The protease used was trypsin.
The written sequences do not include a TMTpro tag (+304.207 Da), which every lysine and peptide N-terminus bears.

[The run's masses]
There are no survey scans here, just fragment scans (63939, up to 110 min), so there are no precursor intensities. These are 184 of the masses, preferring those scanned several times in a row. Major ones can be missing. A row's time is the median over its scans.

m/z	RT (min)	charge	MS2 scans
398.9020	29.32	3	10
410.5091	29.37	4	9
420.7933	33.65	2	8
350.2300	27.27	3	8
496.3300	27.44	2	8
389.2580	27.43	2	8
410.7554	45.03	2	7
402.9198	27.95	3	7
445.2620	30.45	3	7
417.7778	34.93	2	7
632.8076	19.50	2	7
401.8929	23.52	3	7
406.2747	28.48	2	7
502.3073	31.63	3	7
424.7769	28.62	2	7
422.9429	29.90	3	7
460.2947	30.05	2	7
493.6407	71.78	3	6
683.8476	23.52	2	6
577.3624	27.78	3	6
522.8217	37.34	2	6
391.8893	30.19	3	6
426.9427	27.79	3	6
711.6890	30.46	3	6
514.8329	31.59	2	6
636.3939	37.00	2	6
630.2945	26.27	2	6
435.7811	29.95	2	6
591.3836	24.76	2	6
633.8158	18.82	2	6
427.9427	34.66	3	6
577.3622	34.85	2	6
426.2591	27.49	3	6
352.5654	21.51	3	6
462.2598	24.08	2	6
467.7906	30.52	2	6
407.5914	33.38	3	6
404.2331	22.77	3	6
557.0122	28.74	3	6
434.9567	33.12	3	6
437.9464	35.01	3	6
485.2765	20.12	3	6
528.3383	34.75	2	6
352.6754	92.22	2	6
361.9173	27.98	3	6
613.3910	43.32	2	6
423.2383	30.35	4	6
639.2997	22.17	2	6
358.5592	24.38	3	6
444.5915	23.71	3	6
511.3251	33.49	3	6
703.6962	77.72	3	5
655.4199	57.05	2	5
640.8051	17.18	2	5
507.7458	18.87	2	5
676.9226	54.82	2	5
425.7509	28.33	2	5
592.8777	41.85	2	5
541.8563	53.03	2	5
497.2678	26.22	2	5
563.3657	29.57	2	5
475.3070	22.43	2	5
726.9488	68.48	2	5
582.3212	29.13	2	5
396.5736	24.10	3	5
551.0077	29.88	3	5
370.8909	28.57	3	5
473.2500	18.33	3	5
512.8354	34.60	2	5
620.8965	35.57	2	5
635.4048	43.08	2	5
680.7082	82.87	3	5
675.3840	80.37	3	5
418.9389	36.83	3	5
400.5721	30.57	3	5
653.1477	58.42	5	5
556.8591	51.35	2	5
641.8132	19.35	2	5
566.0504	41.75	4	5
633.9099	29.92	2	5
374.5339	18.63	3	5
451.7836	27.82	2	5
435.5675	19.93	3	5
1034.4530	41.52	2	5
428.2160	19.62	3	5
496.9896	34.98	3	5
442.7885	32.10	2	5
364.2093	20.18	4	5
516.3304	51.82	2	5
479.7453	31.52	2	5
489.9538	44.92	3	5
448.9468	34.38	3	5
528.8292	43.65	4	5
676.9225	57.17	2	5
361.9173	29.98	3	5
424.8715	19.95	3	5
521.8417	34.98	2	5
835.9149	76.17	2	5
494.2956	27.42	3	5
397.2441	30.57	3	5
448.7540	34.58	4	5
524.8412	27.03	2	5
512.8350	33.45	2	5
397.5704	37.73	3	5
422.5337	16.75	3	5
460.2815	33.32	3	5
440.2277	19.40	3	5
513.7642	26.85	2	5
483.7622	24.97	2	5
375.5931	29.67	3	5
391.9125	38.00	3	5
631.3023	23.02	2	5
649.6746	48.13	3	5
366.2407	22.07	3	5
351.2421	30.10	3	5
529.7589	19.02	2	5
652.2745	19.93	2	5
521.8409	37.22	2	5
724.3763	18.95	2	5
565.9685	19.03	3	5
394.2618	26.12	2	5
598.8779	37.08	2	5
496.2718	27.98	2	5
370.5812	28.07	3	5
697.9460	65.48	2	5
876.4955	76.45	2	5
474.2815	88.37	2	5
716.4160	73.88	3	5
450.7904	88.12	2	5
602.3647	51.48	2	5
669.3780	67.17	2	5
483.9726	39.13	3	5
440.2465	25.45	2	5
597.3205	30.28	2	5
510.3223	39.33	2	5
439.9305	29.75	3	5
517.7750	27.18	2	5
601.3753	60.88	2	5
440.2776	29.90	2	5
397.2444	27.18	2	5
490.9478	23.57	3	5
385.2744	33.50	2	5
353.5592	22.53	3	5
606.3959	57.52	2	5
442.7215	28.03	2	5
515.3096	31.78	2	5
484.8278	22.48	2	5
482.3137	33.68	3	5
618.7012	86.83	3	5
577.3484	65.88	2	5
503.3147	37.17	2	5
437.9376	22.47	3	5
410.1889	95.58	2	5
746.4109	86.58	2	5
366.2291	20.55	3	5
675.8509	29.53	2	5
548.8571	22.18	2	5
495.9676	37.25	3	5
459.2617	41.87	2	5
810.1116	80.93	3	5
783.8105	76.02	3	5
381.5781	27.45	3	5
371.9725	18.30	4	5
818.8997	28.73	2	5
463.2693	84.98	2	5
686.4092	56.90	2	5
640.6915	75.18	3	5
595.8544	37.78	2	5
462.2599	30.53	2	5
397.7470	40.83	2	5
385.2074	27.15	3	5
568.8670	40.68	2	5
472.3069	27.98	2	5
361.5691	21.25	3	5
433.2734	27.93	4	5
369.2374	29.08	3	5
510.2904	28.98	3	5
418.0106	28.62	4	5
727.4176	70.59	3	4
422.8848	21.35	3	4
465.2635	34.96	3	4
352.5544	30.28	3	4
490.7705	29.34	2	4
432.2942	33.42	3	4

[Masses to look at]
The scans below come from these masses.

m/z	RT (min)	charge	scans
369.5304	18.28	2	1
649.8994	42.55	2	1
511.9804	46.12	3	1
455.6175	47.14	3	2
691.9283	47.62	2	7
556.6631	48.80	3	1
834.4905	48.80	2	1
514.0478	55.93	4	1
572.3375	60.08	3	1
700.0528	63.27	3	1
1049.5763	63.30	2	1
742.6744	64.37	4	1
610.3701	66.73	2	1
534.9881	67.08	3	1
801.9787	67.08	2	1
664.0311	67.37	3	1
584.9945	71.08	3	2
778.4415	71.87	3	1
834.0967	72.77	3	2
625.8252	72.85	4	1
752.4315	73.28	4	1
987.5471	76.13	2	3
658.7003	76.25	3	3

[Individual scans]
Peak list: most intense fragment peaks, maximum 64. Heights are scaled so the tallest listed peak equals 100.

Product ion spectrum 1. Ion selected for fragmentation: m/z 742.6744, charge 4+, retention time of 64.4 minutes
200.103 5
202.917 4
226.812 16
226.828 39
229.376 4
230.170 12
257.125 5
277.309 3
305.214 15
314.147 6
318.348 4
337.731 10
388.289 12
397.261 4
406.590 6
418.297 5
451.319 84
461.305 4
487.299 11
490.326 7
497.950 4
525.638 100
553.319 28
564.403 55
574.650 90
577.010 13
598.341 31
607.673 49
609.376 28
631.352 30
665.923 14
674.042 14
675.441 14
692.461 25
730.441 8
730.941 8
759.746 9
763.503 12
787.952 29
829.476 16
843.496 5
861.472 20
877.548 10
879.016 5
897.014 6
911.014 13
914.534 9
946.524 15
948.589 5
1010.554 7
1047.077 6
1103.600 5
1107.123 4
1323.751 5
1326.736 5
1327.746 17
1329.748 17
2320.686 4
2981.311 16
Match: KIETHLEDM(ox)VAQANAQLK
Estimated probability: 99%
Explained peaks:
200.103 5 int AQ
202.917 4 unassigned
226.812 16 unassigned
226.828 39 unassigned
229.376 4 unassigned
230.170 12 unassigned
257.125 5 int ANA
277.309 3 unassigned
305.214 15 intact tag
314.147 6 int QAN
318.348 4 unassigned
337.731 10 unassigned
388.289 12 unassigned
397.261 4 unassigned
406.590 6 b5³⁺
418.297 5 unassigned
451.319 84 y1
461.305 4 unassigned
487.299 11 b7³⁺
490.326 7 b3²⁺
497.950 4 unassigned
525.638 100 b8³⁺
553.319 28 unassigned
564.403 55 y2
574.650 90 b9³⁺
577.010 13 unassigned
598.341 31 unassigned
607.673 49 b10³⁺
609.376 28 b5²⁺
631.352 30 b11³⁺
665.923 14 b6²⁺
674.042 14 b12³⁺
675.441 14 y3-NH3
692.461 25 y3
730.441 8 b7²⁺
730.941 8 b7²⁺ M+1
759.746 9 unassigned
763.503 12 y4
787.952 29 b8²⁺
829.476 16 unassigned
843.496 5 unassigned
861.472 20 b9²⁺
877.548 10 y5
879.016 5 unassigned
897.014 6 unassigned
911.014 13 b10²⁺
914.534 9 unassigned
946.524 15 b11²⁺
948.589 5 y6
1010.554 7 b12²⁺
1047.077 6 unassigned
1103.600 5 unassigned
1107.123 4 unassigned
1323.751 5 unassigned
1326.736 5 unassigned
1327.746 17 unassigned
1329.748 17 unassigned
2320.686 4 unassigned
2981.311 16 unassigned

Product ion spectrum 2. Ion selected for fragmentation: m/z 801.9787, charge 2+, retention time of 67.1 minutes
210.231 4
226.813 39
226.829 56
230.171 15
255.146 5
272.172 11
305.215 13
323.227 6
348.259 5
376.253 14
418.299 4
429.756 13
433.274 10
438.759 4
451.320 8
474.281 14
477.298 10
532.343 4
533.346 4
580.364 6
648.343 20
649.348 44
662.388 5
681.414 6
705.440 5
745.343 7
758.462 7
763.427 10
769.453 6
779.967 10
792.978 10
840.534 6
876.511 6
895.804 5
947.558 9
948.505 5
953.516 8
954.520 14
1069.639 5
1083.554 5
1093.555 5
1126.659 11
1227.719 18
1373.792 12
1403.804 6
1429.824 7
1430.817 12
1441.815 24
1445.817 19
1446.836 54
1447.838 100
Match: ATGQTLALSAIPR
Estimated probability: 99%
Explained peaks:
210.231 4 unassigned
226.813 39 unassigned
226.829 56 unassigned
230.171 15 unassigned
255.146 5 y2-NH3
272.172 11 y2
305.215 13 intact tag
323.227 6 unassigned
348.259 5 a1
376.253 14 b1
418.299 4 unassigned
429.756 13 unassigned
433.274 10 unassigned
438.759 4 unassigned
451.320 8 unassigned
474.281 14 unassigned
477.298 10 b2
532.343 4 unassigned
533.346 4 unassigned
580.364 6 unassigned
648.343 20 unassigned
649.348 44 unassigned
662.388 5 b4
681.414 6 unassigned
705.440 5 unassigned
745.343 7 unassigned
758.462 7 unassigned
763.427 10 b5
769.453 6 unassigned
779.967 10 unassigned
792.978 10 p-H2O²⁺
840.534 6 y8
876.511 6 b6
895.804 5 unassigned
947.558 9 b7
948.505 5 unassigned
953.516 8 unassigned
954.520 14 unassigned
1069.639 5 y10
1083.554 5 unassigned
1093.555 5 unassigned
1126.659 11 y11
1227.719 18 y12
1373.792 12 unassigned
1403.804 6 unassigned
1429.824 7 unassigned
1430.817 12 unassigned
1441.815 24 unassigned
1445.817 19 unassigned
1446.836 54 unassigned
1447.838 100 unassigned

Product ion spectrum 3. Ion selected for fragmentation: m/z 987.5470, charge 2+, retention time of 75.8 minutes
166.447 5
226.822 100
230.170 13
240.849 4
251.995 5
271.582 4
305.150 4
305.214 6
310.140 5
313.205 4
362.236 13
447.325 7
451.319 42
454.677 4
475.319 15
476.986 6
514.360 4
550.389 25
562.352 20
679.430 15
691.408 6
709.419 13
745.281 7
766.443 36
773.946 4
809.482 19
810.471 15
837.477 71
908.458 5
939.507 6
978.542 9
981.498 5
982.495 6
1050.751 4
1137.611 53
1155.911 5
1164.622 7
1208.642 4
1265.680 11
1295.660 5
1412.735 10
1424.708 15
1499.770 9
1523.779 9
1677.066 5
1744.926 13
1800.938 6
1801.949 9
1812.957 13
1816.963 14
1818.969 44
Match: GLSFGAPTEMEVK
Estimated probability: 99%
Explained peaks:
166.447 5 unassigned
226.822 100 unassigned
230.170 13 unassigned
240.849 4 unassigned
251.995 5 unassigned
271.582 4 unassigned
305.150 4 unassigned
305.214 6 intact tag
310.140 5 unassigned
313.205 4 unassigned
362.236 13 b1
447.325 7 a2
451.319 42 y1
454.677 4 unassigned
475.319 15 b2
476.986 6 unassigned
514.360 4 unassigned
550.389 25 y2
562.352 20 b3
679.430 15 y3
691.408 6 b4-H2O
709.419 13 b4
745.281 7 unassigned
766.443 36 b5
773.946 4 unassigned
809.482 19 a6
810.471 15 y4
837.477 71 b6
908.458 5 unassigned
939.507 6 y5
978.542 9 p-H2O²⁺
981.498 5 unassigned
982.495 6 unassigned
1050.751 4 unassigned
1137.611 53 y7
1155.911 5 unassigned
1164.622 7 b9
1208.642 4 y8
1265.680 11 y9
1295.660 5 b10
1412.735 10 y10
1424.708 15 b11
1499.770 9 y11
1523.779 9 b12
1677.066 5 unassigned
1744.926 13 unassigned
1800.938 6 unassigned
1801.949 9 unassigned
1812.957 13 unassigned
1816.963 14 unassigned
1818.969 44 unassigned

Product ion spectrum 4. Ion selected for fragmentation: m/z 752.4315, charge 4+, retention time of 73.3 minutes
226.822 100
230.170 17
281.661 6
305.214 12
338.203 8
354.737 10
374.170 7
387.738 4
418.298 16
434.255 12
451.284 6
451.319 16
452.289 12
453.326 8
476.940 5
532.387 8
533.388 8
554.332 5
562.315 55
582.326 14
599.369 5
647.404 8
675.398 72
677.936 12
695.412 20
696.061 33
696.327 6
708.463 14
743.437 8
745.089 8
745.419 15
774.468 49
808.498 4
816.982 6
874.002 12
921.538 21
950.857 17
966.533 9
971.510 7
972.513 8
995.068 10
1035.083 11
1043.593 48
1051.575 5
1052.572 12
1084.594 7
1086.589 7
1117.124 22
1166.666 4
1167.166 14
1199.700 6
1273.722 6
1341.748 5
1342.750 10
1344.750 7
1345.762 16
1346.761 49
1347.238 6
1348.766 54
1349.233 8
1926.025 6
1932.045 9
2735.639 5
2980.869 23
Match: EQIVFPEINYDKVDKTR
Estimated probability: 99%
Explained peaks:
226.822 100 unassigned
230.170 17 unassigned
281.661 6 unassigned
305.214 12 intact tag
338.203 8 unassigned
354.737 10 y3²⁺
374.170 7 int FPE
387.738 4 unassigned
418.298 16 unassigned
434.255 12 b1
451.284 6 unassigned
451.319 16 unassigned
452.289 12 y6³⁺
453.326 8 unassigned
476.940 5 unassigned
532.387 8 unassigned
533.388 8 unassigned
554.332 5 unassigned
562.315 55 b2
582.326 14 unassigned
599.369 5 unassigned
647.404 8 a3
675.398 72 b3
677.936 12 y6²⁺
695.412 20 unassigned
696.061 33 y12³⁺
696.327 6 unassigned
708.463 14 y3
743.437 8 unassigned
745.089 8 y13³⁺
745.419 15 y13³⁺ M+1
774.468 49 b4
808.498 4 unassigned
816.982 6 y8²⁺
874.002 12 y9²⁺
921.538 21 b5
950.857 17 unassigned
966.533 9 unassigned
971.510 7 unassigned
972.513 8 unassigned
995.068 10 y11²⁺
1035.083 11 y12-NH3²⁺
1043.593 48 y12²⁺
1051.575 5 unassigned
1052.572 12 unassigned
1084.594 7 unassigned
1086.589 7 unassigned
1117.124 22 y13²⁺
1166.666 4 y14²⁺
1167.166 14 unassigned
1199.700 6 unassigned
1273.722 6 unassigned
1341.748 5 unassigned
1342.750 10 unassigned
1344.750 7 unassigned
1345.762 16 unassigned
1346.761 49 unassigned
1347.238 6 unassigned
1348.766 54 unassigned
1349.233 8 unassigned
1926.025 6 unassigned
1932.045 9 unassigned
2735.639 5 unassigned
2980.869 23 unassigned

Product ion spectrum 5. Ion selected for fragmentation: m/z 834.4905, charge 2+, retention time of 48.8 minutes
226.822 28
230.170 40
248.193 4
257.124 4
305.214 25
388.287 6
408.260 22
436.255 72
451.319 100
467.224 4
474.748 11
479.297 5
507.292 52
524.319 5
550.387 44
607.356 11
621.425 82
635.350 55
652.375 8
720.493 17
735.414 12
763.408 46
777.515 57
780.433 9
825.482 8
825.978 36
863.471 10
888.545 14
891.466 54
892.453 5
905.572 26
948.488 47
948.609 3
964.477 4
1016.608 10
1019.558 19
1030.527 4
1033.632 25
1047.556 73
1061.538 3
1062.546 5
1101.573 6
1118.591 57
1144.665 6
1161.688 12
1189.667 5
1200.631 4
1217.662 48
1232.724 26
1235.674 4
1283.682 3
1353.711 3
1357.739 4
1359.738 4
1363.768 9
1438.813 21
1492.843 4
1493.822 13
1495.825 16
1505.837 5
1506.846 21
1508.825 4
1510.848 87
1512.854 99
Match: MAQQQGVAVK
Estimated probability: 99%
Explained peaks:
226.822 28 unassigned
230.170 40 unassigned
248.193 4 unassigned
257.124 4 int QQ
305.214 25 intact tag
388.287 6 unassigned
408.260 22 a1
436.255 72 b1
451.319 100 y1
467.224 4 unassigned
474.748 11 unassigned
479.297 5 a2
507.292 52 b2
524.319 5 unassigned
550.387 44 y2
607.356 11 a3
621.425 82 y3
635.350 55 b3
652.375 8 unassigned
720.493 17 y4
735.414 12 a4
763.408 46 b4
777.515 57 y5
780.433 9 unassigned
825.482 8 p-H2O²⁺
825.978 36 p-NH3²⁺
863.471 10 a5
888.545 14 y6-NH3
891.466 54 b5
892.453 5 unassigned
905.572 26 y6
948.488 47 b6
948.609 3 unassigned
964.477 4 unassigned
1016.608 10 y7-NH3
1019.558 19 a7
1030.527 4 b7-NH3
1033.632 25 y7
1047.556 73 b7
1061.538 3 unassigned
1062.546 5 unassigned
1101.573 6 b8-NH3
1118.591 57 b8
1144.665 6 y8-NH3
1161.688 12 y8
1189.667 5 a9
1200.631 4 b9-NH3
1217.662 48 b9
1232.724 26 y9
1235.674 4 unassigned
1283.682 3 unassigned
1353.711 3 unassigned
1357.739 4 unassigned
1359.738 4 unassigned
1363.768 9 unassigned
1438.813 21 unassigned
1492.843 4 unassigned
1493.822 13 unassigned
1495.825 16 unassigned
1505.837 5 unassigned
1506.846 21 unassigned
1508.825 4 unassigned
1510.848 87 unassigned
1512.854 99 unassigned

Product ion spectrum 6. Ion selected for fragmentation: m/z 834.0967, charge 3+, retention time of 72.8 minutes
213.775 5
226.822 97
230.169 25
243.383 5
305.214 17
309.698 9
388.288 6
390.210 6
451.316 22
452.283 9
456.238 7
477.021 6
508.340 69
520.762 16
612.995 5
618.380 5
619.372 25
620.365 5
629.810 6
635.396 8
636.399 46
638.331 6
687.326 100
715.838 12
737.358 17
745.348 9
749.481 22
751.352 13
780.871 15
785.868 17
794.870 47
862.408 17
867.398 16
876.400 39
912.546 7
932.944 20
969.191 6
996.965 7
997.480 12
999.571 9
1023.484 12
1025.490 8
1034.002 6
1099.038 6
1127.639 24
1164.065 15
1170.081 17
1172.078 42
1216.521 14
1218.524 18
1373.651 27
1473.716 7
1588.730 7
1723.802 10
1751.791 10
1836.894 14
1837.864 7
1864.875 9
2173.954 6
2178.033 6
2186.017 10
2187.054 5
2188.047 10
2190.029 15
Match: FMGRDEFADGASYLQGK
Estimated probability: 99%
Explained peaks:
213.775 5 unassigned
226.822 97 unassigned
230.169 25 unassigned
243.383 5 unassigned
305.214 17 intact tag
309.698 9 unassigned
388.288 6 unassigned
390.210 6 b4-NH3²⁺
451.316 22 y1
452.283 9 b1
456.238 7 b5²⁺
477.021 6 unassigned
508.340 69 y2
520.762 16 b6²⁺
612.995 5 unassigned
618.380 5 unassigned
619.372 25 y3-NH3
620.365 5 unassigned
629.810 6 b8²⁺
635.396 8 unassigned
636.399 46 y3
638.331 6 unassigned
687.326 100 b9²⁺
715.838 12 b10²⁺
737.358 17 unassigned
745.348 9 unassigned
749.481 22 y4
751.352 13 b11²⁺
780.871 15 unassigned
785.868 17 b12-H2O²⁺
794.870 47 b12²⁺
862.408 17 unassigned
867.398 16 b13-H2O²⁺
876.400 39 b13²⁺
912.546 7 y5
932.944 20 b14²⁺
969.191 6 unassigned
996.965 7 b15²⁺
997.480 12 unassigned
999.571 9 y6
1023.484 12 b6-NH3
1025.490 8 b16²⁺
1034.002 6 unassigned
1099.038 6 unassigned
1127.639 24 y8
1164.065 15 unassigned
1170.081 17 unassigned
1172.078 42 unassigned
1216.521 14 unassigned
1218.524 18 unassigned
1373.651 27 b9
1473.716 7 unassigned
1588.730 7 b12
1723.802 10 a13
1751.791 10 b13
1836.894 14 a14
1837.864 7 unassigned
1864.875 9 b14
2173.954 6 unassigned
2178.033 6 unassigned
2186.017 10 unassigned
2187.054 5 unassigned
2188.047 10 unassigned
2190.029 15 unassigned

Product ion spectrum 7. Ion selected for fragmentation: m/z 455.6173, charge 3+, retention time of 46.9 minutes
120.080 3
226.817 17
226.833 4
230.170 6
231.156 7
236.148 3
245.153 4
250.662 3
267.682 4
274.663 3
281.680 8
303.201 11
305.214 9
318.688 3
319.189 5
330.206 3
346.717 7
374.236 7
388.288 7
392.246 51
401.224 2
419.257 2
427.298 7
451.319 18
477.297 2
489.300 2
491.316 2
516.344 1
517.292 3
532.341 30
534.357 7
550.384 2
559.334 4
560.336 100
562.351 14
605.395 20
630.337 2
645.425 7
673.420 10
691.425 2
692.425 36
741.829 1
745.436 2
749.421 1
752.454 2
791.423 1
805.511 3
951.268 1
Match: SPAISAT(-h2o)K
Estimated probability: 90%
Explained peaks:
120.080 3 unassigned
226.817 17 unassigned
226.833 4 unassigned
230.170 6 unassigned
231.156 7 unassigned
236.148 3 unassigned
245.153 4 unassigned
250.662 3 unassigned
267.682 4 y2²⁺
274.663 3 unassigned
281.680 8 unassigned
303.201 11 y3²⁺
305.214 9 intact tag
318.688 3 unassigned
319.189 5 unassigned
330.206 3 unassigned
346.717 7 y4²⁺
374.236 7 unassigned
388.288 7 unassigned
392.246 51 b1
401.224 2 unassigned
419.257 2 unassigned
427.298 7 unassigned
451.319 18 y1
477.297 2 unassigned
489.300 2 b2
491.316 2 unassigned
516.344 1 y2-H2O
517.292 3 unassigned
532.341 30 a3
534.357 7 y2
550.384 2 unassigned
559.334 4 unassigned
560.336 100 b3
562.351 14 unassigned
605.395 20 y3
630.337 2 unassigned
645.425 7 a4
673.420 10 b4
691.425 2 unassigned
692.425 36 y4
741.829 1 unassigned
745.436 2 unassigned
749.421 1 unassigned
752.454 2 unassigned
791.423 1 unassigned
805.511 3 y5
951.268 1 unassigned

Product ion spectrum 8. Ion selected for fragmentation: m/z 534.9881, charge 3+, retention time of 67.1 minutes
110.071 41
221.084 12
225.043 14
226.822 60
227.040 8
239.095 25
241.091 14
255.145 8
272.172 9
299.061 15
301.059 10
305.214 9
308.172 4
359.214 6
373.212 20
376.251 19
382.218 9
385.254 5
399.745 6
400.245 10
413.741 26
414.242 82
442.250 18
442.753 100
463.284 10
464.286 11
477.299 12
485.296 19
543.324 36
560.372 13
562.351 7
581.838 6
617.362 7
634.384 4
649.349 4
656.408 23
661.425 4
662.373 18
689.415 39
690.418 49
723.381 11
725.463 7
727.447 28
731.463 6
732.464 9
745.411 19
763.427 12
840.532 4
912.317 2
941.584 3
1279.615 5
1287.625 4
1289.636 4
The same neutral mass as scan 2, at another charge and at about the same time. The peaks in common include scan 2's b1, b2, b4, b5, y2 and y8.
Match: ATGQTLALSAIPR
Estimated probability: 99%
Explained peaks:
110.071 41 unassigned
221.084 12 unassigned
225.043 14 unassigned
226.822 60 unassigned
227.040 8 unassigned
239.095 25 unassigned
241.091 14 unassigned
255.145 8 y2-NH3
272.172 9 y2
299.061 15 unassigned
301.059 10 unassigned
305.214 9 intact tag
308.172 4 unassigned
359.214 6 unassigned
373.212 20 unassigned
376.251 19 b1
382.218 9 unassigned
385.254 5 y3
399.745 6 unassigned
400.245 10 unassigned
413.741 26 unassigned
414.242 82 unassigned
442.250 18 unassigned
442.753 100 unassigned
463.284 10 unassigned
464.286 11 unassigned
477.299 12 b2
485.296 19 unassigned
543.324 36 y5
560.372 13 unassigned
562.351 7 unassigned
581.838 6 unassigned
617.362 7 unassigned
634.384 4 a4
649.349 4 unassigned
656.408 23 y6
661.425 4 unassigned
662.373 18 b4
689.415 39 unassigned
690.418 49 unassigned
723.381 11 unassigned
725.463 7 unassigned
727.447 28 y7
731.463 6 unassigned
732.464 9 unassigned
745.411 19 b5-H2O
763.427 12 b5
840.532 4 y8
912.317 2 unassigned
941.584 3 y9
1279.615 5 unassigned
1287.625 4 unassigned
1289.636 4 unassigned

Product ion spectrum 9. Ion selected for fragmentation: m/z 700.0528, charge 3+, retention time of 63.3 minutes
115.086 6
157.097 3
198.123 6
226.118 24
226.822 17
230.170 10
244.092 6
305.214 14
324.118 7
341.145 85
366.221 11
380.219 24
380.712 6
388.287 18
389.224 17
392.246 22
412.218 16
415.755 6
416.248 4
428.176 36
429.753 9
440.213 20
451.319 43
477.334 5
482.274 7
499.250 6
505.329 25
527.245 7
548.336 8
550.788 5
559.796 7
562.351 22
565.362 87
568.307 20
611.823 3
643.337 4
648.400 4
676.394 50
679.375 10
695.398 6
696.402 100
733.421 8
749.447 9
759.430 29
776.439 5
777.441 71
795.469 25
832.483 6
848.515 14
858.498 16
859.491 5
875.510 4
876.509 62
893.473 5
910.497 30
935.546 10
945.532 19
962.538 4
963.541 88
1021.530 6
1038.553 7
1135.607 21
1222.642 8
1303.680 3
Match: SIGNTVSPQDVMNK
Estimated probability: 99%
Explained peaks:
115.086 6 unassigned
157.097 3 unassigned
198.123 6 int PQ-CO
226.118 24 int PQ
226.822 17 unassigned
230.170 10 unassigned
244.092 6 int QD
305.214 14 intact tag
324.118 7 unassigned
341.145 85 int PQD
366.221 11 unassigned
380.219 24 unassigned
380.712 6 unassigned
388.287 18 unassigned
389.224 17 unassigned
392.246 22 b1
412.218 16 int VSPQ
415.755 6 unassigned
416.248 4 unassigned
428.176 36 int SPQD
429.753 9 unassigned
440.213 20 int PQDV
451.319 43 y1
477.334 5 a2
482.274 7 unassigned
499.250 6 unassigned
505.329 25 b2
527.245 7 unassigned
548.336 8 y2-NH3
550.788 5 unassigned
559.796 7 y7-NH3²⁺
562.351 22 b3
565.362 87 y2
568.307 20 y7²⁺
611.823 3 y8²⁺
643.337 4 unassigned
648.400 4 a4
676.394 50 b4
679.375 10 y3-NH3
695.398 6 unassigned
696.402 100 y3
733.421 8 unassigned
749.447 9 a5
759.430 29 b5-H2O
776.439 5 unassigned
777.441 71 b5
795.469 25 y4
832.483 6 unassigned
848.515 14 a6
858.498 16 b6-H2O
859.491 5 b6-NH3
875.510 4 unassigned
876.509 62 b6
893.473 5 y5-NH3
910.497 30 y5
935.546 10 a7
945.532 19 b7-H2O
962.538 4 unassigned
963.541 88 b7
1021.530 6 y6-NH3
1038.553 7 y6
1135.607 21 y7
1222.642 8 y8
1303.680 3 b10

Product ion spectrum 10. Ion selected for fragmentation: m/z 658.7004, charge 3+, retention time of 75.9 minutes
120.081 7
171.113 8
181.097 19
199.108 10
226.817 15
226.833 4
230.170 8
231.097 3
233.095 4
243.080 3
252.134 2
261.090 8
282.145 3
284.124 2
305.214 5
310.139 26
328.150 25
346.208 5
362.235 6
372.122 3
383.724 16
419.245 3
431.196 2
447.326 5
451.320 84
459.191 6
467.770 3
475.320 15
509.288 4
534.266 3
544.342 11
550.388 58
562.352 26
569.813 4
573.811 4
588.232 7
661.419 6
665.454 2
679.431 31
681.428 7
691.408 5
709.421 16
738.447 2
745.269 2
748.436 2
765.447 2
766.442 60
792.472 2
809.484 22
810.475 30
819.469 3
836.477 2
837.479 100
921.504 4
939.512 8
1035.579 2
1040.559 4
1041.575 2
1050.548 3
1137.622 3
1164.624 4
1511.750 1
Same neutral mass as scan 3, in a different charge state and at about the same time. Shared peaks include that scan's b6, b9, y1, y2, y3, y4, y5 and y7.
Match: GLSFGAPTEMEVK
Estimated probability: 99%
Explained peaks:
120.081 7 F immonium
171.113 8 int PT-CO
181.097 19 int PT-H2O
199.108 10 int PT
226.817 15 unassigned
226.833 4 unassigned
230.170 8 unassigned
231.097 3 int TE
233.095 4 int EM-CO
243.080 3 int EM-H2O
252.134 2 unassigned
261.090 8 int EM
282.145 3 unassigned
284.124 2 unassigned
305.214 5 intact tag
310.139 26 int PTE-H2O
328.150 25 int PTE
346.208 5 unassigned
362.235 6 b1
372.122 3 unassigned
383.724 16 unassigned
419.245 3 unassigned
431.196 2 unassigned
447.326 5 a2
451.320 84 y1
459.191 6 int PTEM
467.770 3 unassigned
475.320 15 b2
509.288 4 unassigned
534.266 3 unassigned
544.342 11 b3-H2O
550.388 58 y2
562.352 26 b3
569.813 4 unassigned
573.811 4 unassigned
588.232 7 int PTEME
661.419 6 y3-H2O
665.454 2 unassigned
679.431 31 y3
681.428 7 a4
691.408 5 b4-H2O
709.421 16 b4
738.447 2 a5
745.269 2 unassigned
748.436 2 b5-H2O
765.447 2 unassigned
766.442 60 b5
792.472 2 unassigned
809.484 22 a6
810.475 30 y4
819.469 3 b6-H2O
836.477 2 unassigned
837.479 100 b6
921.504 4 y5-H2O
939.512 8 y5
1035.579 2 b8
1040.559 4 y6
1041.575 2 unassigned
1050.548 3 unassigned
1137.622 3 y7
1164.624 4 b9
1511.750 1 unassigned

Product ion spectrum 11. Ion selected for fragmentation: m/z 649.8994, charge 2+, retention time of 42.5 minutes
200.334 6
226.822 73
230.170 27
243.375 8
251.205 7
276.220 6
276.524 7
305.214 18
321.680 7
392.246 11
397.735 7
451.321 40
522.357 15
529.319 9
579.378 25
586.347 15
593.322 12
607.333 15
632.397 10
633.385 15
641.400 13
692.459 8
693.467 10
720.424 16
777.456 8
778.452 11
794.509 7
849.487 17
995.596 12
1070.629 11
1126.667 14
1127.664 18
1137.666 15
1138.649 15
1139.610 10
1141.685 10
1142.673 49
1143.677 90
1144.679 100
Match: SNTLGAK
Estimated probability: 95%
Explained peaks:
200.334 6 unassigned
226.822 73 unassigned
230.170 27 unassigned
243.375 8 unassigned
251.205 7 unassigned
276.220 6 unassigned
276.524 7 unassigned
305.214 18 intact tag
321.680 7 unassigned
392.246 11 b1
397.735 7 unassigned
451.321 40 y1
522.357 15 y2
529.319 9 unassigned
579.378 25 y3
586.347 15 unassigned
593.322 12 unassigned
607.333 15 b3
632.397 10 unassigned
633.385 15 unassigned
641.400 13 unassigned
692.459 8 y4
693.467 10 unassigned
720.424 16 b4
777.456 8 b5
778.452 11 unassigned
794.509 7 unassigned
849.487 17 unassigned
995.596 12 unassigned
1070.629 11 unassigned
1126.667 14 unassigned
1127.664 18 unassigned
1137.666 15 unassigned
1138.649 15 unassigned
1139.610 10 unassigned
1141.685 10 unassigned
1142.673 49 unassigned
1143.677 90 unassigned
1144.679 100 unassigned

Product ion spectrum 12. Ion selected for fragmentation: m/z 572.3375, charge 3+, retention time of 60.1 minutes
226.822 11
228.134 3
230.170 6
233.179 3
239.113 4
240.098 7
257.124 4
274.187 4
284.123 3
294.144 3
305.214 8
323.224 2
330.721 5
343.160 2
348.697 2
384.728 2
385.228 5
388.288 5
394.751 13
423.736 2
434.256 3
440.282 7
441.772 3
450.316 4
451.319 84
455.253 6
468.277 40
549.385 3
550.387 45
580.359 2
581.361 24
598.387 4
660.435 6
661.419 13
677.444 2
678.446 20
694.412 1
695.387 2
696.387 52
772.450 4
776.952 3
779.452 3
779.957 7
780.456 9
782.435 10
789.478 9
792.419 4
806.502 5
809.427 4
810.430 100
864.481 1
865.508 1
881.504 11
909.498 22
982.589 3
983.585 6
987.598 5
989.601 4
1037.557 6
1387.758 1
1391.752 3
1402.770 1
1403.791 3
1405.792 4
Match: YLDNVQQVK
Estimated probability: 99%
Explained peaks:
226.822 11 unassigned
228.134 3 int VQ
230.170 6 unassigned
233.179 3 unassigned
239.113 4 unassigned
240.098 7 unassigned
257.124 4 int QQ
274.187 4 unassigned
284.123 3 unassigned
294.144 3 unassigned
305.214 8 intact tag
323.224 2 unassigned
330.721 5 unassigned
343.160 2 int LDN
348.697 2 unassigned
384.728 2 unassigned
385.228 5 unassigned
388.288 5 unassigned
394.751 13 unassigned
423.736 2 unassigned
434.256 3 unassigned
440.282 7 a1
441.772 3 unassigned
450.316 4 unassigned
451.319 84 y1
455.253 6 unassigned
468.277 40 b1
549.385 3 unassigned
550.387 45 y2
580.359 2 unassigned
581.361 24 b2
598.387 4 unassigned
660.435 6 y3-H2O
661.419 13 y3-NH3
677.444 2 unassigned
678.446 20 y3
694.412 1 unassigned
695.387 2 unassigned
696.387 52 b3
772.450 4 unassigned
776.952 3 unassigned
779.452 3 unassigned
779.957 7 unassigned
780.456 9 unassigned
782.435 10 a4
789.478 9 y4-NH3
792.419 4 b4-H2O
806.502 5 y4
809.427 4 unassigned
810.430 100 b4
864.481 1 unassigned
865.508 1 unassigned
881.504 11 a5
909.498 22 b5
982.589 3 unassigned
983.585 6 unassigned
987.598 5 unassigned
989.601 4 unassigned
1037.557 6 b6
1387.758 1 unassigned
1391.752 3 unassigned
1402.770 1 unassigned
1403.791 3 unassigned
1405.792 4 unassigned

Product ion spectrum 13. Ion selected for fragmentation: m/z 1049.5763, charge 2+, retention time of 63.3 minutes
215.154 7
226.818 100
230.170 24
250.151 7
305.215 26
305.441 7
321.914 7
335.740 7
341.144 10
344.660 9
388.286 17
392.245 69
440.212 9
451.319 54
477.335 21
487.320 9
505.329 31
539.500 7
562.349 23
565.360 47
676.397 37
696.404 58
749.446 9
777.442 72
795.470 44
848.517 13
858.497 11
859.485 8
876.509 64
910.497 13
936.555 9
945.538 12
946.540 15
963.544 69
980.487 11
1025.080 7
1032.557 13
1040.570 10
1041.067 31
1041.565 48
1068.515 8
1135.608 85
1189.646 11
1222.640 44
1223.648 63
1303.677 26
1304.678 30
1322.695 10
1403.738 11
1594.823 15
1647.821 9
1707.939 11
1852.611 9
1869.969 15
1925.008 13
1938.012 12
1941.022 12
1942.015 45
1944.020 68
The same neutral mass as scan 9, at another charge and at about the same time. Recurring here: that scan's b10, y1, y2, y3, y4, y5, y7 and y8.
Match: SIGNTVSPQDVMNK
Estimated probability: 99%
Explained peaks:
215.154 7 unassigned
226.818 100 unassigned
230.170 24 unassigned
250.151 7 unassigned
305.215 26 intact tag
305.441 7 unassigned
321.914 7 unassigned
335.740 7 unassigned
341.144 10 int PQD
344.660 9 unassigned
388.286 17 unassigned
392.245 69 b1
440.212 9 int PQDV
451.319 54 y1
477.335 21 a2
487.320 9 b2-H2O
505.329 31 b2
539.500 7 unassigned
562.349 23 b3
565.360 47 y2
676.397 37 b4
696.404 58 y3
749.446 9 a5
777.442 72 b5
795.470 44 y4
848.517 13 a6
858.497 11 b6-H2O
859.485 8 b6-NH3
876.509 64 b6
910.497 13 y5
936.555 9 unassigned
945.538 12 b7-H2O
946.540 15 b7-H2O M+1
963.544 69 b7
980.487 11 unassigned
1025.080 7 unassigned
1032.557 13 unassigned
1040.570 10 p-H2O²⁺
1041.067 31 p-NH3²⁺
1041.565 48 p-NH3²⁺ M+1
1068.515 8 unassigned
1135.608 85 y7
1189.646 11 unassigned
1222.640 44 y8
1223.648 63 y8 M+1
1303.677 26 b10
1304.678 30 y9-NH3
1322.695 10 unassigned
1403.738 11 unassigned
1594.823 15 unassigned
1647.821 9 b13
1707.939 11 unassigned
1852.611 9 unassigned
1869.969 15 unassigned
1925.008 13 unassigned
1938.012 12 unassigned
1941.022 12 unassigned
1942.015 45 unassigned
1944.020 68 unassigned

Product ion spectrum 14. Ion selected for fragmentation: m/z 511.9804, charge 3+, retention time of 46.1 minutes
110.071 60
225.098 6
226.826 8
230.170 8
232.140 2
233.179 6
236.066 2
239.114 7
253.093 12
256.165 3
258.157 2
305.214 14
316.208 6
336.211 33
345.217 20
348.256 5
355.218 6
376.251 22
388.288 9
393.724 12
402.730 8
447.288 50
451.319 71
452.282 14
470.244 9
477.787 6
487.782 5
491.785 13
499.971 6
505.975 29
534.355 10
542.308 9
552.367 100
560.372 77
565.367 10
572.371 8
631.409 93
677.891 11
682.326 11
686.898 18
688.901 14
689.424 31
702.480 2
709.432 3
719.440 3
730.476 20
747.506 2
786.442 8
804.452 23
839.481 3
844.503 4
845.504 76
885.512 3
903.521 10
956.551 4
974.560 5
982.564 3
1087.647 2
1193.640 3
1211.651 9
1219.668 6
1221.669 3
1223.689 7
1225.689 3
Match: AALAVDHTK
Estimated probability: 99%
Explained peaks:
110.071 60 H immonium
225.098 6 int DH-CO
226.826 8 unassigned
230.170 8 unassigned
232.140 2 unassigned
233.179 6 unassigned
236.066 2 unassigned
239.114 7 int HT
253.093 12 int DH
256.165 3 int ALA
258.157 2 unassigned
305.214 14 intact tag
316.208 6 unassigned
336.211 33 y3-H2O²⁺
345.217 20 y3²⁺
348.256 5 a1
355.218 6 unassigned
376.251 22 b1
388.288 9 unassigned
393.724 12 y4-H2O²⁺
402.730 8 y4²⁺
447.288 50 b2
451.319 71 y1
452.282 14 unassigned
470.244 9 unassigned
477.787 6 unassigned
487.782 5 y6²⁺
491.785 13 b7²⁺
499.971 6 unassigned
505.975 29 p-H2O³⁺
534.355 10 y2-H2O
542.308 9 b8²⁺
552.367 100 y2
560.372 77 b3
565.367 10 unassigned
572.371 8 unassigned
631.409 93 b4
677.891 11 unassigned
682.326 11 unassigned
686.898 18 unassigned
688.901 14 unassigned
689.424 31 y3
702.480 2 a5
709.432 3 unassigned
719.440 3 unassigned
730.476 20 b5
747.506 2 unassigned
786.442 8 y4-H2O
804.452 23 y4
839.481 3 unassigned
844.503 4 unassigned
845.504 76 b6
885.512 3 y5-H2O
903.521 10 y5
956.551 4 y6-H2O
974.560 5 y6
982.564 3 b7
1087.647 2 y7
1193.640 3 unassigned
1211.651 9 unassigned
1219.668 6 unassigned
1221.669 3 unassigned
1223.689 7 unassigned
1225.689 3 unassigned

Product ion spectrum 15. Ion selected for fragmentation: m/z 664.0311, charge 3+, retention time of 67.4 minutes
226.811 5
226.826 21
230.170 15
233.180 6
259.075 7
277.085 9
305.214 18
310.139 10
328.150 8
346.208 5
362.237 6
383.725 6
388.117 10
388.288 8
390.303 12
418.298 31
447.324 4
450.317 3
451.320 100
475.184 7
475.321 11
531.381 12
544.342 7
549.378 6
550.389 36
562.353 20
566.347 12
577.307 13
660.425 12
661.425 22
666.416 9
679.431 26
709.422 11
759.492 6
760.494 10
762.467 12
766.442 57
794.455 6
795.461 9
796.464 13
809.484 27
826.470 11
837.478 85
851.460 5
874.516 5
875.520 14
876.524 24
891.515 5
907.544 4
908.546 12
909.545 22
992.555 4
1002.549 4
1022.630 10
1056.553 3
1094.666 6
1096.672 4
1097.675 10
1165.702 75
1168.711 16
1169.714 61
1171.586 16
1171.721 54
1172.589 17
Relative to scan 3, the neutral mass is about 15.99 Da heavier. Shared peaks include scan 3's b2, b3, b4, b5, b6, y1, y2 and y3. Shifted by that mass: scan 3's y4 to 826.470.
Match: GLSFGAPTEM(ox)EVK
Estimated probability: 99%
Explained peaks:
226.811 5 unassigned
226.826 21 unassigned
230.170 15 unassigned
233.180 6 unassigned
259.075 7 unassigned
277.085 9 unassigned
305.214 18 intact tag
310.139 10 int PTE-H2O
328.150 8 int PTE
346.208 5 unassigned
362.237 6 b1
383.725 6 unassigned
388.117 10 unassigned
388.288 8 unassigned
390.303 12 unassigned
418.298 31 unassigned
447.324 4 a2
450.317 3 unassigned
451.320 100 y1
475.184 7 int PTEM(ox)
475.321 11 b2
531.381 12 unassigned
544.342 7 b3-H2O
549.378 6 unassigned
550.389 36 y2
562.353 20 b3
566.347 12 unassigned
577.307 13 y7²⁺
660.425 12 unassigned
661.425 22 y3-H2O
666.416 9 unassigned
679.431 26 y3
709.422 11 b4
759.492 6 unassigned
760.494 10 unassigned
762.467 12 y4-CH4SO
766.442 57 b5
794.455 6 unassigned
795.461 9 unassigned
796.464 13 unassigned
809.484 27 a6
826.470 11 y4
837.478 85 b6
851.460 5 unassigned
874.516 5 unassigned
875.520 14 unassigned
876.524 24 unassigned
891.515 5 y5-CH4SO
907.544 4 unassigned
908.546 12 unassigned
909.545 22 unassigned
992.555 4 y6-CH4SO
1002.549 4 unassigned
1022.630 10 unassigned
1056.553 3 y6
1094.666 6 unassigned
1096.672 4 unassigned
1097.675 10 unassigned
1165.702 75 unassigned
1168.711 16 unassigned
1169.714 61 unassigned
1171.586 16 unassigned
1171.721 54 unassigned
1172.589 17 unassigned

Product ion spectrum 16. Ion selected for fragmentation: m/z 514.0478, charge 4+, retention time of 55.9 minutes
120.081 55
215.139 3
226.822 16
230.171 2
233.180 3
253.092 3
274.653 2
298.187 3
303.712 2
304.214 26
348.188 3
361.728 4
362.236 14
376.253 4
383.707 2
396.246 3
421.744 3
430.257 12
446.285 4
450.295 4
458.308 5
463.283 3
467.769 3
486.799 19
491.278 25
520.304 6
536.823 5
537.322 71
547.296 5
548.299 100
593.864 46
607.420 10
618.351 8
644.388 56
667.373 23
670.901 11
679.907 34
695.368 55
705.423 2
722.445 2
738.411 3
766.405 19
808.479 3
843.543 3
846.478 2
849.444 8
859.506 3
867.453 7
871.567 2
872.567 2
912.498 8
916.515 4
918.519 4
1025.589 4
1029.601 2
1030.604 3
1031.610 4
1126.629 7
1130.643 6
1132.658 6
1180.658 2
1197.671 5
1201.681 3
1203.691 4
Match: GEGFATLTIHDKR
Estimated probability: 99%
Explained peaks:
120.081 55 F immonium
215.139 3 int TL
226.822 16 unassigned
230.171 2 unassigned
233.180 3 unassigned
253.092 3 int HD
274.653 2 unassigned
298.187 3 unassigned
303.712 2 unassigned
304.214 26 y2²⁺
348.188 3 unassigned
361.728 4 y3²⁺
362.236 14 b1
376.253 4 unassigned
383.707 2 unassigned
396.246 3 y7³⁺
421.744 3 y4-NH3²⁺
430.257 12 y4²⁺
446.285 4 unassigned
450.295 4 unassigned
458.308 5 unassigned
463.283 3 a2
467.769 3 unassigned
486.799 19 y5²⁺
491.278 25 b2
520.304 6 a3
536.823 5 unassigned
537.322 71 y6²⁺
547.296 5 unassigned
548.299 100 b3
593.864 46 y7²⁺
607.420 10 y2
618.351 8 unassigned
644.388 56 y8²⁺
667.373 23 a4
670.901 11 y9-H2O²⁺
679.907 34 y9²⁺
695.368 55 b4
705.423 2 y3-NH3
722.445 2 y3
738.411 3 a5
766.405 19 b5
808.479 3 unassigned
843.543 3 unassigned
846.478 2 y12²⁺
849.444 8 b6-H2O
859.506 3 y4
867.453 7 b6
871.567 2 unassigned
872.567 2 unassigned
912.498 8 unassigned
916.515 4 unassigned
918.519 4 unassigned
1025.589 4 unassigned
1029.601 2 unassigned
1030.604 3 unassigned
1031.610 4 unassigned
1126.629 7 unassigned
1130.643 6 unassigned
1132.658 6 unassigned
1180.658 2 unassigned
1197.671 5 unassigned
1201.681 3 unassigned
1203.691 4 unassigned

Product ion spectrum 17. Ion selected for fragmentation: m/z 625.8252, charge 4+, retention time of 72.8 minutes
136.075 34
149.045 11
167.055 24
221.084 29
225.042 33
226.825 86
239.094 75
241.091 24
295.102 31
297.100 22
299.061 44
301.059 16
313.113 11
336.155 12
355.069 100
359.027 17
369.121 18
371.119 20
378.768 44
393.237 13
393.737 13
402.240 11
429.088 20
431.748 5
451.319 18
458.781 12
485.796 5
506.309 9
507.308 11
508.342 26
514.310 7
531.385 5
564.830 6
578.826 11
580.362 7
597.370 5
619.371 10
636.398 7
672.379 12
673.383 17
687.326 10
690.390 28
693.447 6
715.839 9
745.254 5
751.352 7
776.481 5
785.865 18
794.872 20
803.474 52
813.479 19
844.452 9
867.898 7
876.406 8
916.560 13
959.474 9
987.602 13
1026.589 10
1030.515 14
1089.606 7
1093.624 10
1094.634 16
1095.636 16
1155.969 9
The same neutral mass as scan 6, in a different charge state and at about the same time. The peaks in common include scan 6's b9²⁺, b10²⁺, b11²⁺, b12²⁺, b13²⁺, y1, y2 and y3.
Match: FMGRDEFADGASYLQGK
Estimated probability: 99%
Explained peaks:
136.075 34 Y immonium
149.045 11 unassigned
167.055 24 unassigned
221.084 29 unassigned
225.042 33 unassigned
226.825 86 unassigned
239.094 75 unassigned
241.091 24 unassigned
295.102 31 unassigned
297.100 22 unassigned
299.061 44 unassigned
301.059 16 unassigned
313.113 11 unassigned
336.155 12 unassigned
355.069 100 unassigned
359.027 17 unassigned
369.121 18 unassigned
371.119 20 unassigned
378.768 44 unassigned
393.237 13 unassigned
393.737 13 unassigned
402.240 11 unassigned
429.088 20 unassigned
431.748 5 unassigned
451.319 18 y1
458.781 12 unassigned
485.796 5 unassigned
506.309 9 unassigned
507.308 11 unassigned
508.342 26 y2
514.310 7 unassigned
531.385 5 unassigned
564.830 6 unassigned
578.826 11 unassigned
580.362 7 unassigned
597.370 5 unassigned
619.371 10 y3-NH3
636.398 7 y3
672.379 12 unassigned
673.383 17 unassigned
687.326 10 b9²⁺
690.390 28 unassigned
693.447 6 unassigned
715.839 9 b10²⁺
745.254 5 unassigned
751.352 7 b11²⁺
776.481 5 unassigned
785.865 18 b12-H2O²⁺
794.872 20 b12²⁺
803.474 52 unassigned
813.479 19 unassigned
844.452 9 unassigned
867.898 7 b13-NH3²⁺
876.406 8 b13²⁺
916.560 13 unassigned
959.474 9 y15²⁺
987.602 13 unassigned
1026.589 10 unassigned
1030.515 14 unassigned
1089.606 7 unassigned
1093.624 10 unassigned
1094.634 16 unassigned
1095.636 16 unassigned
1155.969 9 unassigned

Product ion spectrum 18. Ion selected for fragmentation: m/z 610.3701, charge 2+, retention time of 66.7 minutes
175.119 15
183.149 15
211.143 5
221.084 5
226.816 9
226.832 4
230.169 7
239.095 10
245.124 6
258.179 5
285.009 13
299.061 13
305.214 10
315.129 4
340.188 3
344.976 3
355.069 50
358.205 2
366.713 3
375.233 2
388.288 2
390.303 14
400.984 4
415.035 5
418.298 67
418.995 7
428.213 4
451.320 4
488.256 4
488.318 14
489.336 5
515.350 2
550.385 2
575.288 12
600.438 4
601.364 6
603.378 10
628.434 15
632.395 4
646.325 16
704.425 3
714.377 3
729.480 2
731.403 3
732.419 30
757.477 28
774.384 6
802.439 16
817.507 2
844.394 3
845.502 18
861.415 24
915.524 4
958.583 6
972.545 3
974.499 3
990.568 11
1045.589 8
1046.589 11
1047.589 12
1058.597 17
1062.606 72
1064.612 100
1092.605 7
Match: IANELLSR
Estimated probability: 99%
Explained peaks:
175.119 15 y1
183.149 15 unassigned
211.143 5 unassigned
221.084 5 unassigned
226.816 9 unassigned
226.832 4 unassigned
230.169 7 unassigned
239.095 10 unassigned
245.124 6 y2-NH3
258.179 5 unassigned
285.009 13 unassigned
299.061 13 unassigned
305.214 10 intact tag
315.129 4 int ANE
340.188 3 unassigned
344.976 3 unassigned
355.069 50 unassigned
358.205 2 y3-NH3
366.713 3 unassigned
375.233 2 y3
388.288 2 unassigned
390.303 14 a1
400.984 4 unassigned
415.035 5 unassigned
418.298 67 b1
418.995 7 unassigned
428.213 4 int ANEL
451.320 4 unassigned
488.256 4 unassigned
488.318 14 y4
489.336 5 b2
515.350 2 unassigned
550.385 2 unassigned
575.288 12 unassigned
600.438 4 unassigned
601.364 6 p-H2O²⁺
603.378 10 b3
628.434 15 unassigned
632.395 4 unassigned
646.325 16 unassigned
704.425 3 a4
714.377 3 y6-NH3
729.480 2 unassigned
731.403 3 y6
732.419 30 b4
757.477 28 unassigned
774.384 6 unassigned
802.439 16 y7
817.507 2 a5
844.394 3 unassigned
845.502 18 b5
861.415 24 unassigned
915.524 4 unassigned
958.583 6 b6
972.545 3 unassigned
974.499 3 unassigned
990.568 11 unassigned
1045.589 8 unassigned
1046.589 11 unassigned
1047.589 12 unassigned
1058.597 17 unassigned
1062.606 72 unassigned
1064.612 100 unassigned
1092.605 7 unassigned
Probably co-isolated: LPIEPISQASANQR, 3+, precursor 610.01. Ions: 488.256 = y4, 515.350 = b2, 575.288 = y5, 628.434 = b3, 646.325 = y6, 757.477 = b4, 774.384 = y7, 861.415 = y8, 974.499 = y9

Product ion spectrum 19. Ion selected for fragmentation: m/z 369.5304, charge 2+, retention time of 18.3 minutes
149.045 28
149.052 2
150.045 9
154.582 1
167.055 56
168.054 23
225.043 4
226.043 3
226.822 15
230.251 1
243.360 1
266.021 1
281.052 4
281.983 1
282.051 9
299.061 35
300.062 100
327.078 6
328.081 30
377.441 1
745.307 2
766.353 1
Match: no peptide assigned

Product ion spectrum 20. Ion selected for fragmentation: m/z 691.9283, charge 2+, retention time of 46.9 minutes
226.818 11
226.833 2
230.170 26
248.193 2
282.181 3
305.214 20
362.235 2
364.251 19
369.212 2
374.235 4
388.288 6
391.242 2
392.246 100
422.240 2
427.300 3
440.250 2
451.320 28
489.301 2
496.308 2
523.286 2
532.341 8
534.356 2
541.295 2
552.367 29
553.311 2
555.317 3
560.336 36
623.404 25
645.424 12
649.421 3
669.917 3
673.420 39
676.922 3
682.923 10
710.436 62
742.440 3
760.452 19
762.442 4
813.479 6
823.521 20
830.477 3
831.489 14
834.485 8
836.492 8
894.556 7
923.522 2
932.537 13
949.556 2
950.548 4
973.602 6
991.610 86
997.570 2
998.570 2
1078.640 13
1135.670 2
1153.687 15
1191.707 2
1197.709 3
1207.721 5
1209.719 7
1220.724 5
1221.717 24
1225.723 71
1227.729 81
Against scan 7, this peptide measures about 18.01 Da heavier. The peaks in common include that scan's b1, b2, b3, b4 and y1. Shifted by that mass: that scan's y2 to 552.367, y3 to 623.404, y4 to 710.436, y5 to 823.521.
Match: SPAISATK
Estimated probability: 99%
Explained peaks:
226.818 11 unassigned
226.833 2 unassigned
230.170 26 unassigned
248.193 2 unassigned
282.181 3 int PAI
305.214 20 intact tag
362.235 2 unassigned
364.251 19 a1
369.212 2 int PAIS
374.235 4 unassigned
388.288 6 unassigned
391.242 2 unassigned
392.246 100 b1
422.240 2 unassigned
427.300 3 unassigned
440.250 2 int PAISA
451.320 28 y1
489.301 2 b2
496.308 2 y7²⁺
523.286 2 unassigned
532.341 8 a3
534.356 2 y2-H2O
541.295 2 int PAISAT
552.367 29 y2
553.311 2 unassigned
555.317 3 unassigned
560.336 36 b3
623.404 25 y3
645.424 12 a4
649.421 3 unassigned
669.917 3 unassigned
673.420 39 b4
676.922 3 unassigned
682.923 10 p-H2O²⁺
710.436 62 y4
742.440 3 b5-H2O
760.452 19 b5
762.442 4 unassigned
813.479 6 b6-H2O
823.521 20 y5
830.477 3 unassigned
831.489 14 b6
834.485 8 unassigned
836.492 8 unassigned
894.556 7 y6
923.522 2 unassigned
932.537 13 b7
949.556 2 unassigned
950.548 4 unassigned
973.602 6 y7-H2O
991.610 86 y7
997.570 2 unassigned
998.570 2 unassigned
1078.640 13 unassigned
1135.670 2 unassigned
1153.687 15 unassigned
1191.707 2 unassigned
1197.709 3 unassigned
1207.721 5 unassigned
1209.719 7 unassigned
1220.724 5 unassigned
1221.717 24 unassigned
1225.723 71 unassigned
1227.729 81 unassigned

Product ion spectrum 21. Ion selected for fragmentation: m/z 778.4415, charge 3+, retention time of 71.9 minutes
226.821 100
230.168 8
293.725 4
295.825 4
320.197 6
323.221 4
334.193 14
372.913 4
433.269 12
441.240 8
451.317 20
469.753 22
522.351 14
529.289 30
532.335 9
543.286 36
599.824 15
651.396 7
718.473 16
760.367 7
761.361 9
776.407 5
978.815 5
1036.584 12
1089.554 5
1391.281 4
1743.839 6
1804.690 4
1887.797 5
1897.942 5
Match: QPHVN(deam)GFLVGGASLEAK
Estimated probability: 95%
Explained peaks:
226.821 100 unassigned
230.168 8 unassigned
293.725 4 unassigned
295.825 4 unassigned
320.197 6 unassigned
323.221 4 unassigned
334.193 14 b3²⁺
372.913 4 unassigned
433.269 12 b1
441.240 8 b5²⁺
451.317 20 y1
469.753 22 b6²⁺
522.351 14 y2
529.289 30 unassigned
532.335 9 unassigned
543.286 36 b7²⁺
599.824 15 b8²⁺
651.396 7 y3
718.473 16 unassigned
760.367 7 unassigned
761.361 9 unassigned
776.407 5 b13-H2O²⁺
978.815 5 unassigned
1036.584 12 y8
1089.554 5 unassigned
1391.281 4 unassigned
1743.839 6 unassigned
1804.690 4 unassigned
1887.797 5 unassigned
1897.942 5 unassigned

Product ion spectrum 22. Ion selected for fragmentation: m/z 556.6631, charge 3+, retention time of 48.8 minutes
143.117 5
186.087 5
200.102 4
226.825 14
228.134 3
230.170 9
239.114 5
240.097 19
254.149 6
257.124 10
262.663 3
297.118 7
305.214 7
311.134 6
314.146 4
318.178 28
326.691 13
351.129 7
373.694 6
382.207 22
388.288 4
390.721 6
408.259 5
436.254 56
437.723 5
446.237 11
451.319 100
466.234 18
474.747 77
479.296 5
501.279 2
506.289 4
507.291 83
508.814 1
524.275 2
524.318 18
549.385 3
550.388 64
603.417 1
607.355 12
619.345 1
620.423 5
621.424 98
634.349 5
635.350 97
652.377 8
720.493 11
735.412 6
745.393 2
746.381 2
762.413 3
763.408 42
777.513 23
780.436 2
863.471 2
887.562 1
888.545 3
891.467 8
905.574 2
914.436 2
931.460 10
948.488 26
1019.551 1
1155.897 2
Same neutral mass as scan 5, at another charge and at about the same time. The peaks in common include that scan's b5, b6, y1, y2, y3, y4, y5 and y6.
Match: MAQQQGVAVK
Estimated probability: 99%
Explained peaks:
143.117 5 unassigned
186.087 5 int QG
200.102 4 int AQ
226.825 14 unassigned
228.134 3 int GVA
230.170 9 unassigned
239.114 5 unassigned
240.097 19 unassigned
254.149 6 unassigned
257.124 10 int QQ
262.663 3 unassigned
297.118 7 unassigned
305.214 7 intact tag
311.134 6 unassigned
314.146 4 int QQG
318.178 28 unassigned
326.691 13 unassigned
351.129 7 unassigned
373.694 6 unassigned
382.207 22 unassigned
388.288 4 unassigned
390.721 6 unassigned
408.259 5 a1
436.254 56 b1
437.723 5 unassigned
446.237 11 unassigned
451.319 100 y1
466.234 18 unassigned
474.747 77 unassigned
479.296 5 a2
501.279 2 unassigned
506.289 4 unassigned
507.291 83 b2
508.814 1 unassigned
524.275 2 unassigned
524.318 18 unassigned
549.385 3 unassigned
550.388 64 y2
603.417 1 y3-H2O
607.355 12 a3
619.345 1 unassigned
620.423 5 unassigned
621.424 98 y3
634.349 5 unassigned
635.350 97 b3
652.377 8 unassigned
720.493 11 y4
735.412 6 a4
745.393 2 b4-H2O
746.381 2 b4-NH3
762.413 3 unassigned
763.408 42 b4
777.513 23 y5
780.436 2 unassigned
863.471 2 a5
887.562 1 unassigned
888.545 3 y6-NH3
891.467 8 b5
905.574 2 y6
914.436 2 unassigned
931.460 10 b6-NH3
948.488 26 b6
1019.551 1 unassigned
1155.897 2 unassigned

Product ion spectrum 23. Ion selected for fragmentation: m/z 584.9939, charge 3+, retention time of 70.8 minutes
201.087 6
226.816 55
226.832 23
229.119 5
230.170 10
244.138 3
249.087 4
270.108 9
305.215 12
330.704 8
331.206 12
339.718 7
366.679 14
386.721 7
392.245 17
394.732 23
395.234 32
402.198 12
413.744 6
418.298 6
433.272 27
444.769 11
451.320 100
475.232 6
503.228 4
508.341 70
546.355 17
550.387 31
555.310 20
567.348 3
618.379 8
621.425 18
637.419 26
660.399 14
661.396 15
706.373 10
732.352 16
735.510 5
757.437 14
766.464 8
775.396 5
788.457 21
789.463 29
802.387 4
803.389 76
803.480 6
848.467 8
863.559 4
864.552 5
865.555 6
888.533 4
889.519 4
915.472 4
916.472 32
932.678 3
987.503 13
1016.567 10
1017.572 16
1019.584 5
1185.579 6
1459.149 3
Match: unknown

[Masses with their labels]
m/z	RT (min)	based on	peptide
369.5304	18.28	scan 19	unassigned
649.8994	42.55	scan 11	SNTLGAK
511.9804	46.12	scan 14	AALAVDHTK
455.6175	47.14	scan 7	SPAISAT(-h2o)K
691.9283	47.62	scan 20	SPAISATK
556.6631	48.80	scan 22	MAQQQGVAVK
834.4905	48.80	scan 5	MAQQQGVAVK
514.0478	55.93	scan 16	GEGFATLTIHDKR
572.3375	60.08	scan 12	YLDNVQQVK
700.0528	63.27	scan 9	SIGNTVSPQDVMNK
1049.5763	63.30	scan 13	SIGNTVSPQDVMNK
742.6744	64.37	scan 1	KIETHLEDM(ox)VAQANAQLK
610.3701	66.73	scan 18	IANELLSR
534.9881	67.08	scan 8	ATGQTLALSAIPR
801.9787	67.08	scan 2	ATGQTLALSAIPR
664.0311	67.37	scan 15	GLSFGAPTEM(ox)EVK
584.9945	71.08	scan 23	unassigned
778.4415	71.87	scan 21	QPHVN(deam)GFLVGGASLEAK
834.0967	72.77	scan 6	FMGRDEFADGASYLQGK
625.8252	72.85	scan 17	FMGRDEFADGASYLQGK
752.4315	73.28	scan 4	EQIVFPEINYDKVDKTR
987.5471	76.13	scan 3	GLSFGAPTEMEVK
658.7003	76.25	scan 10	GLSFGAPTEMEVK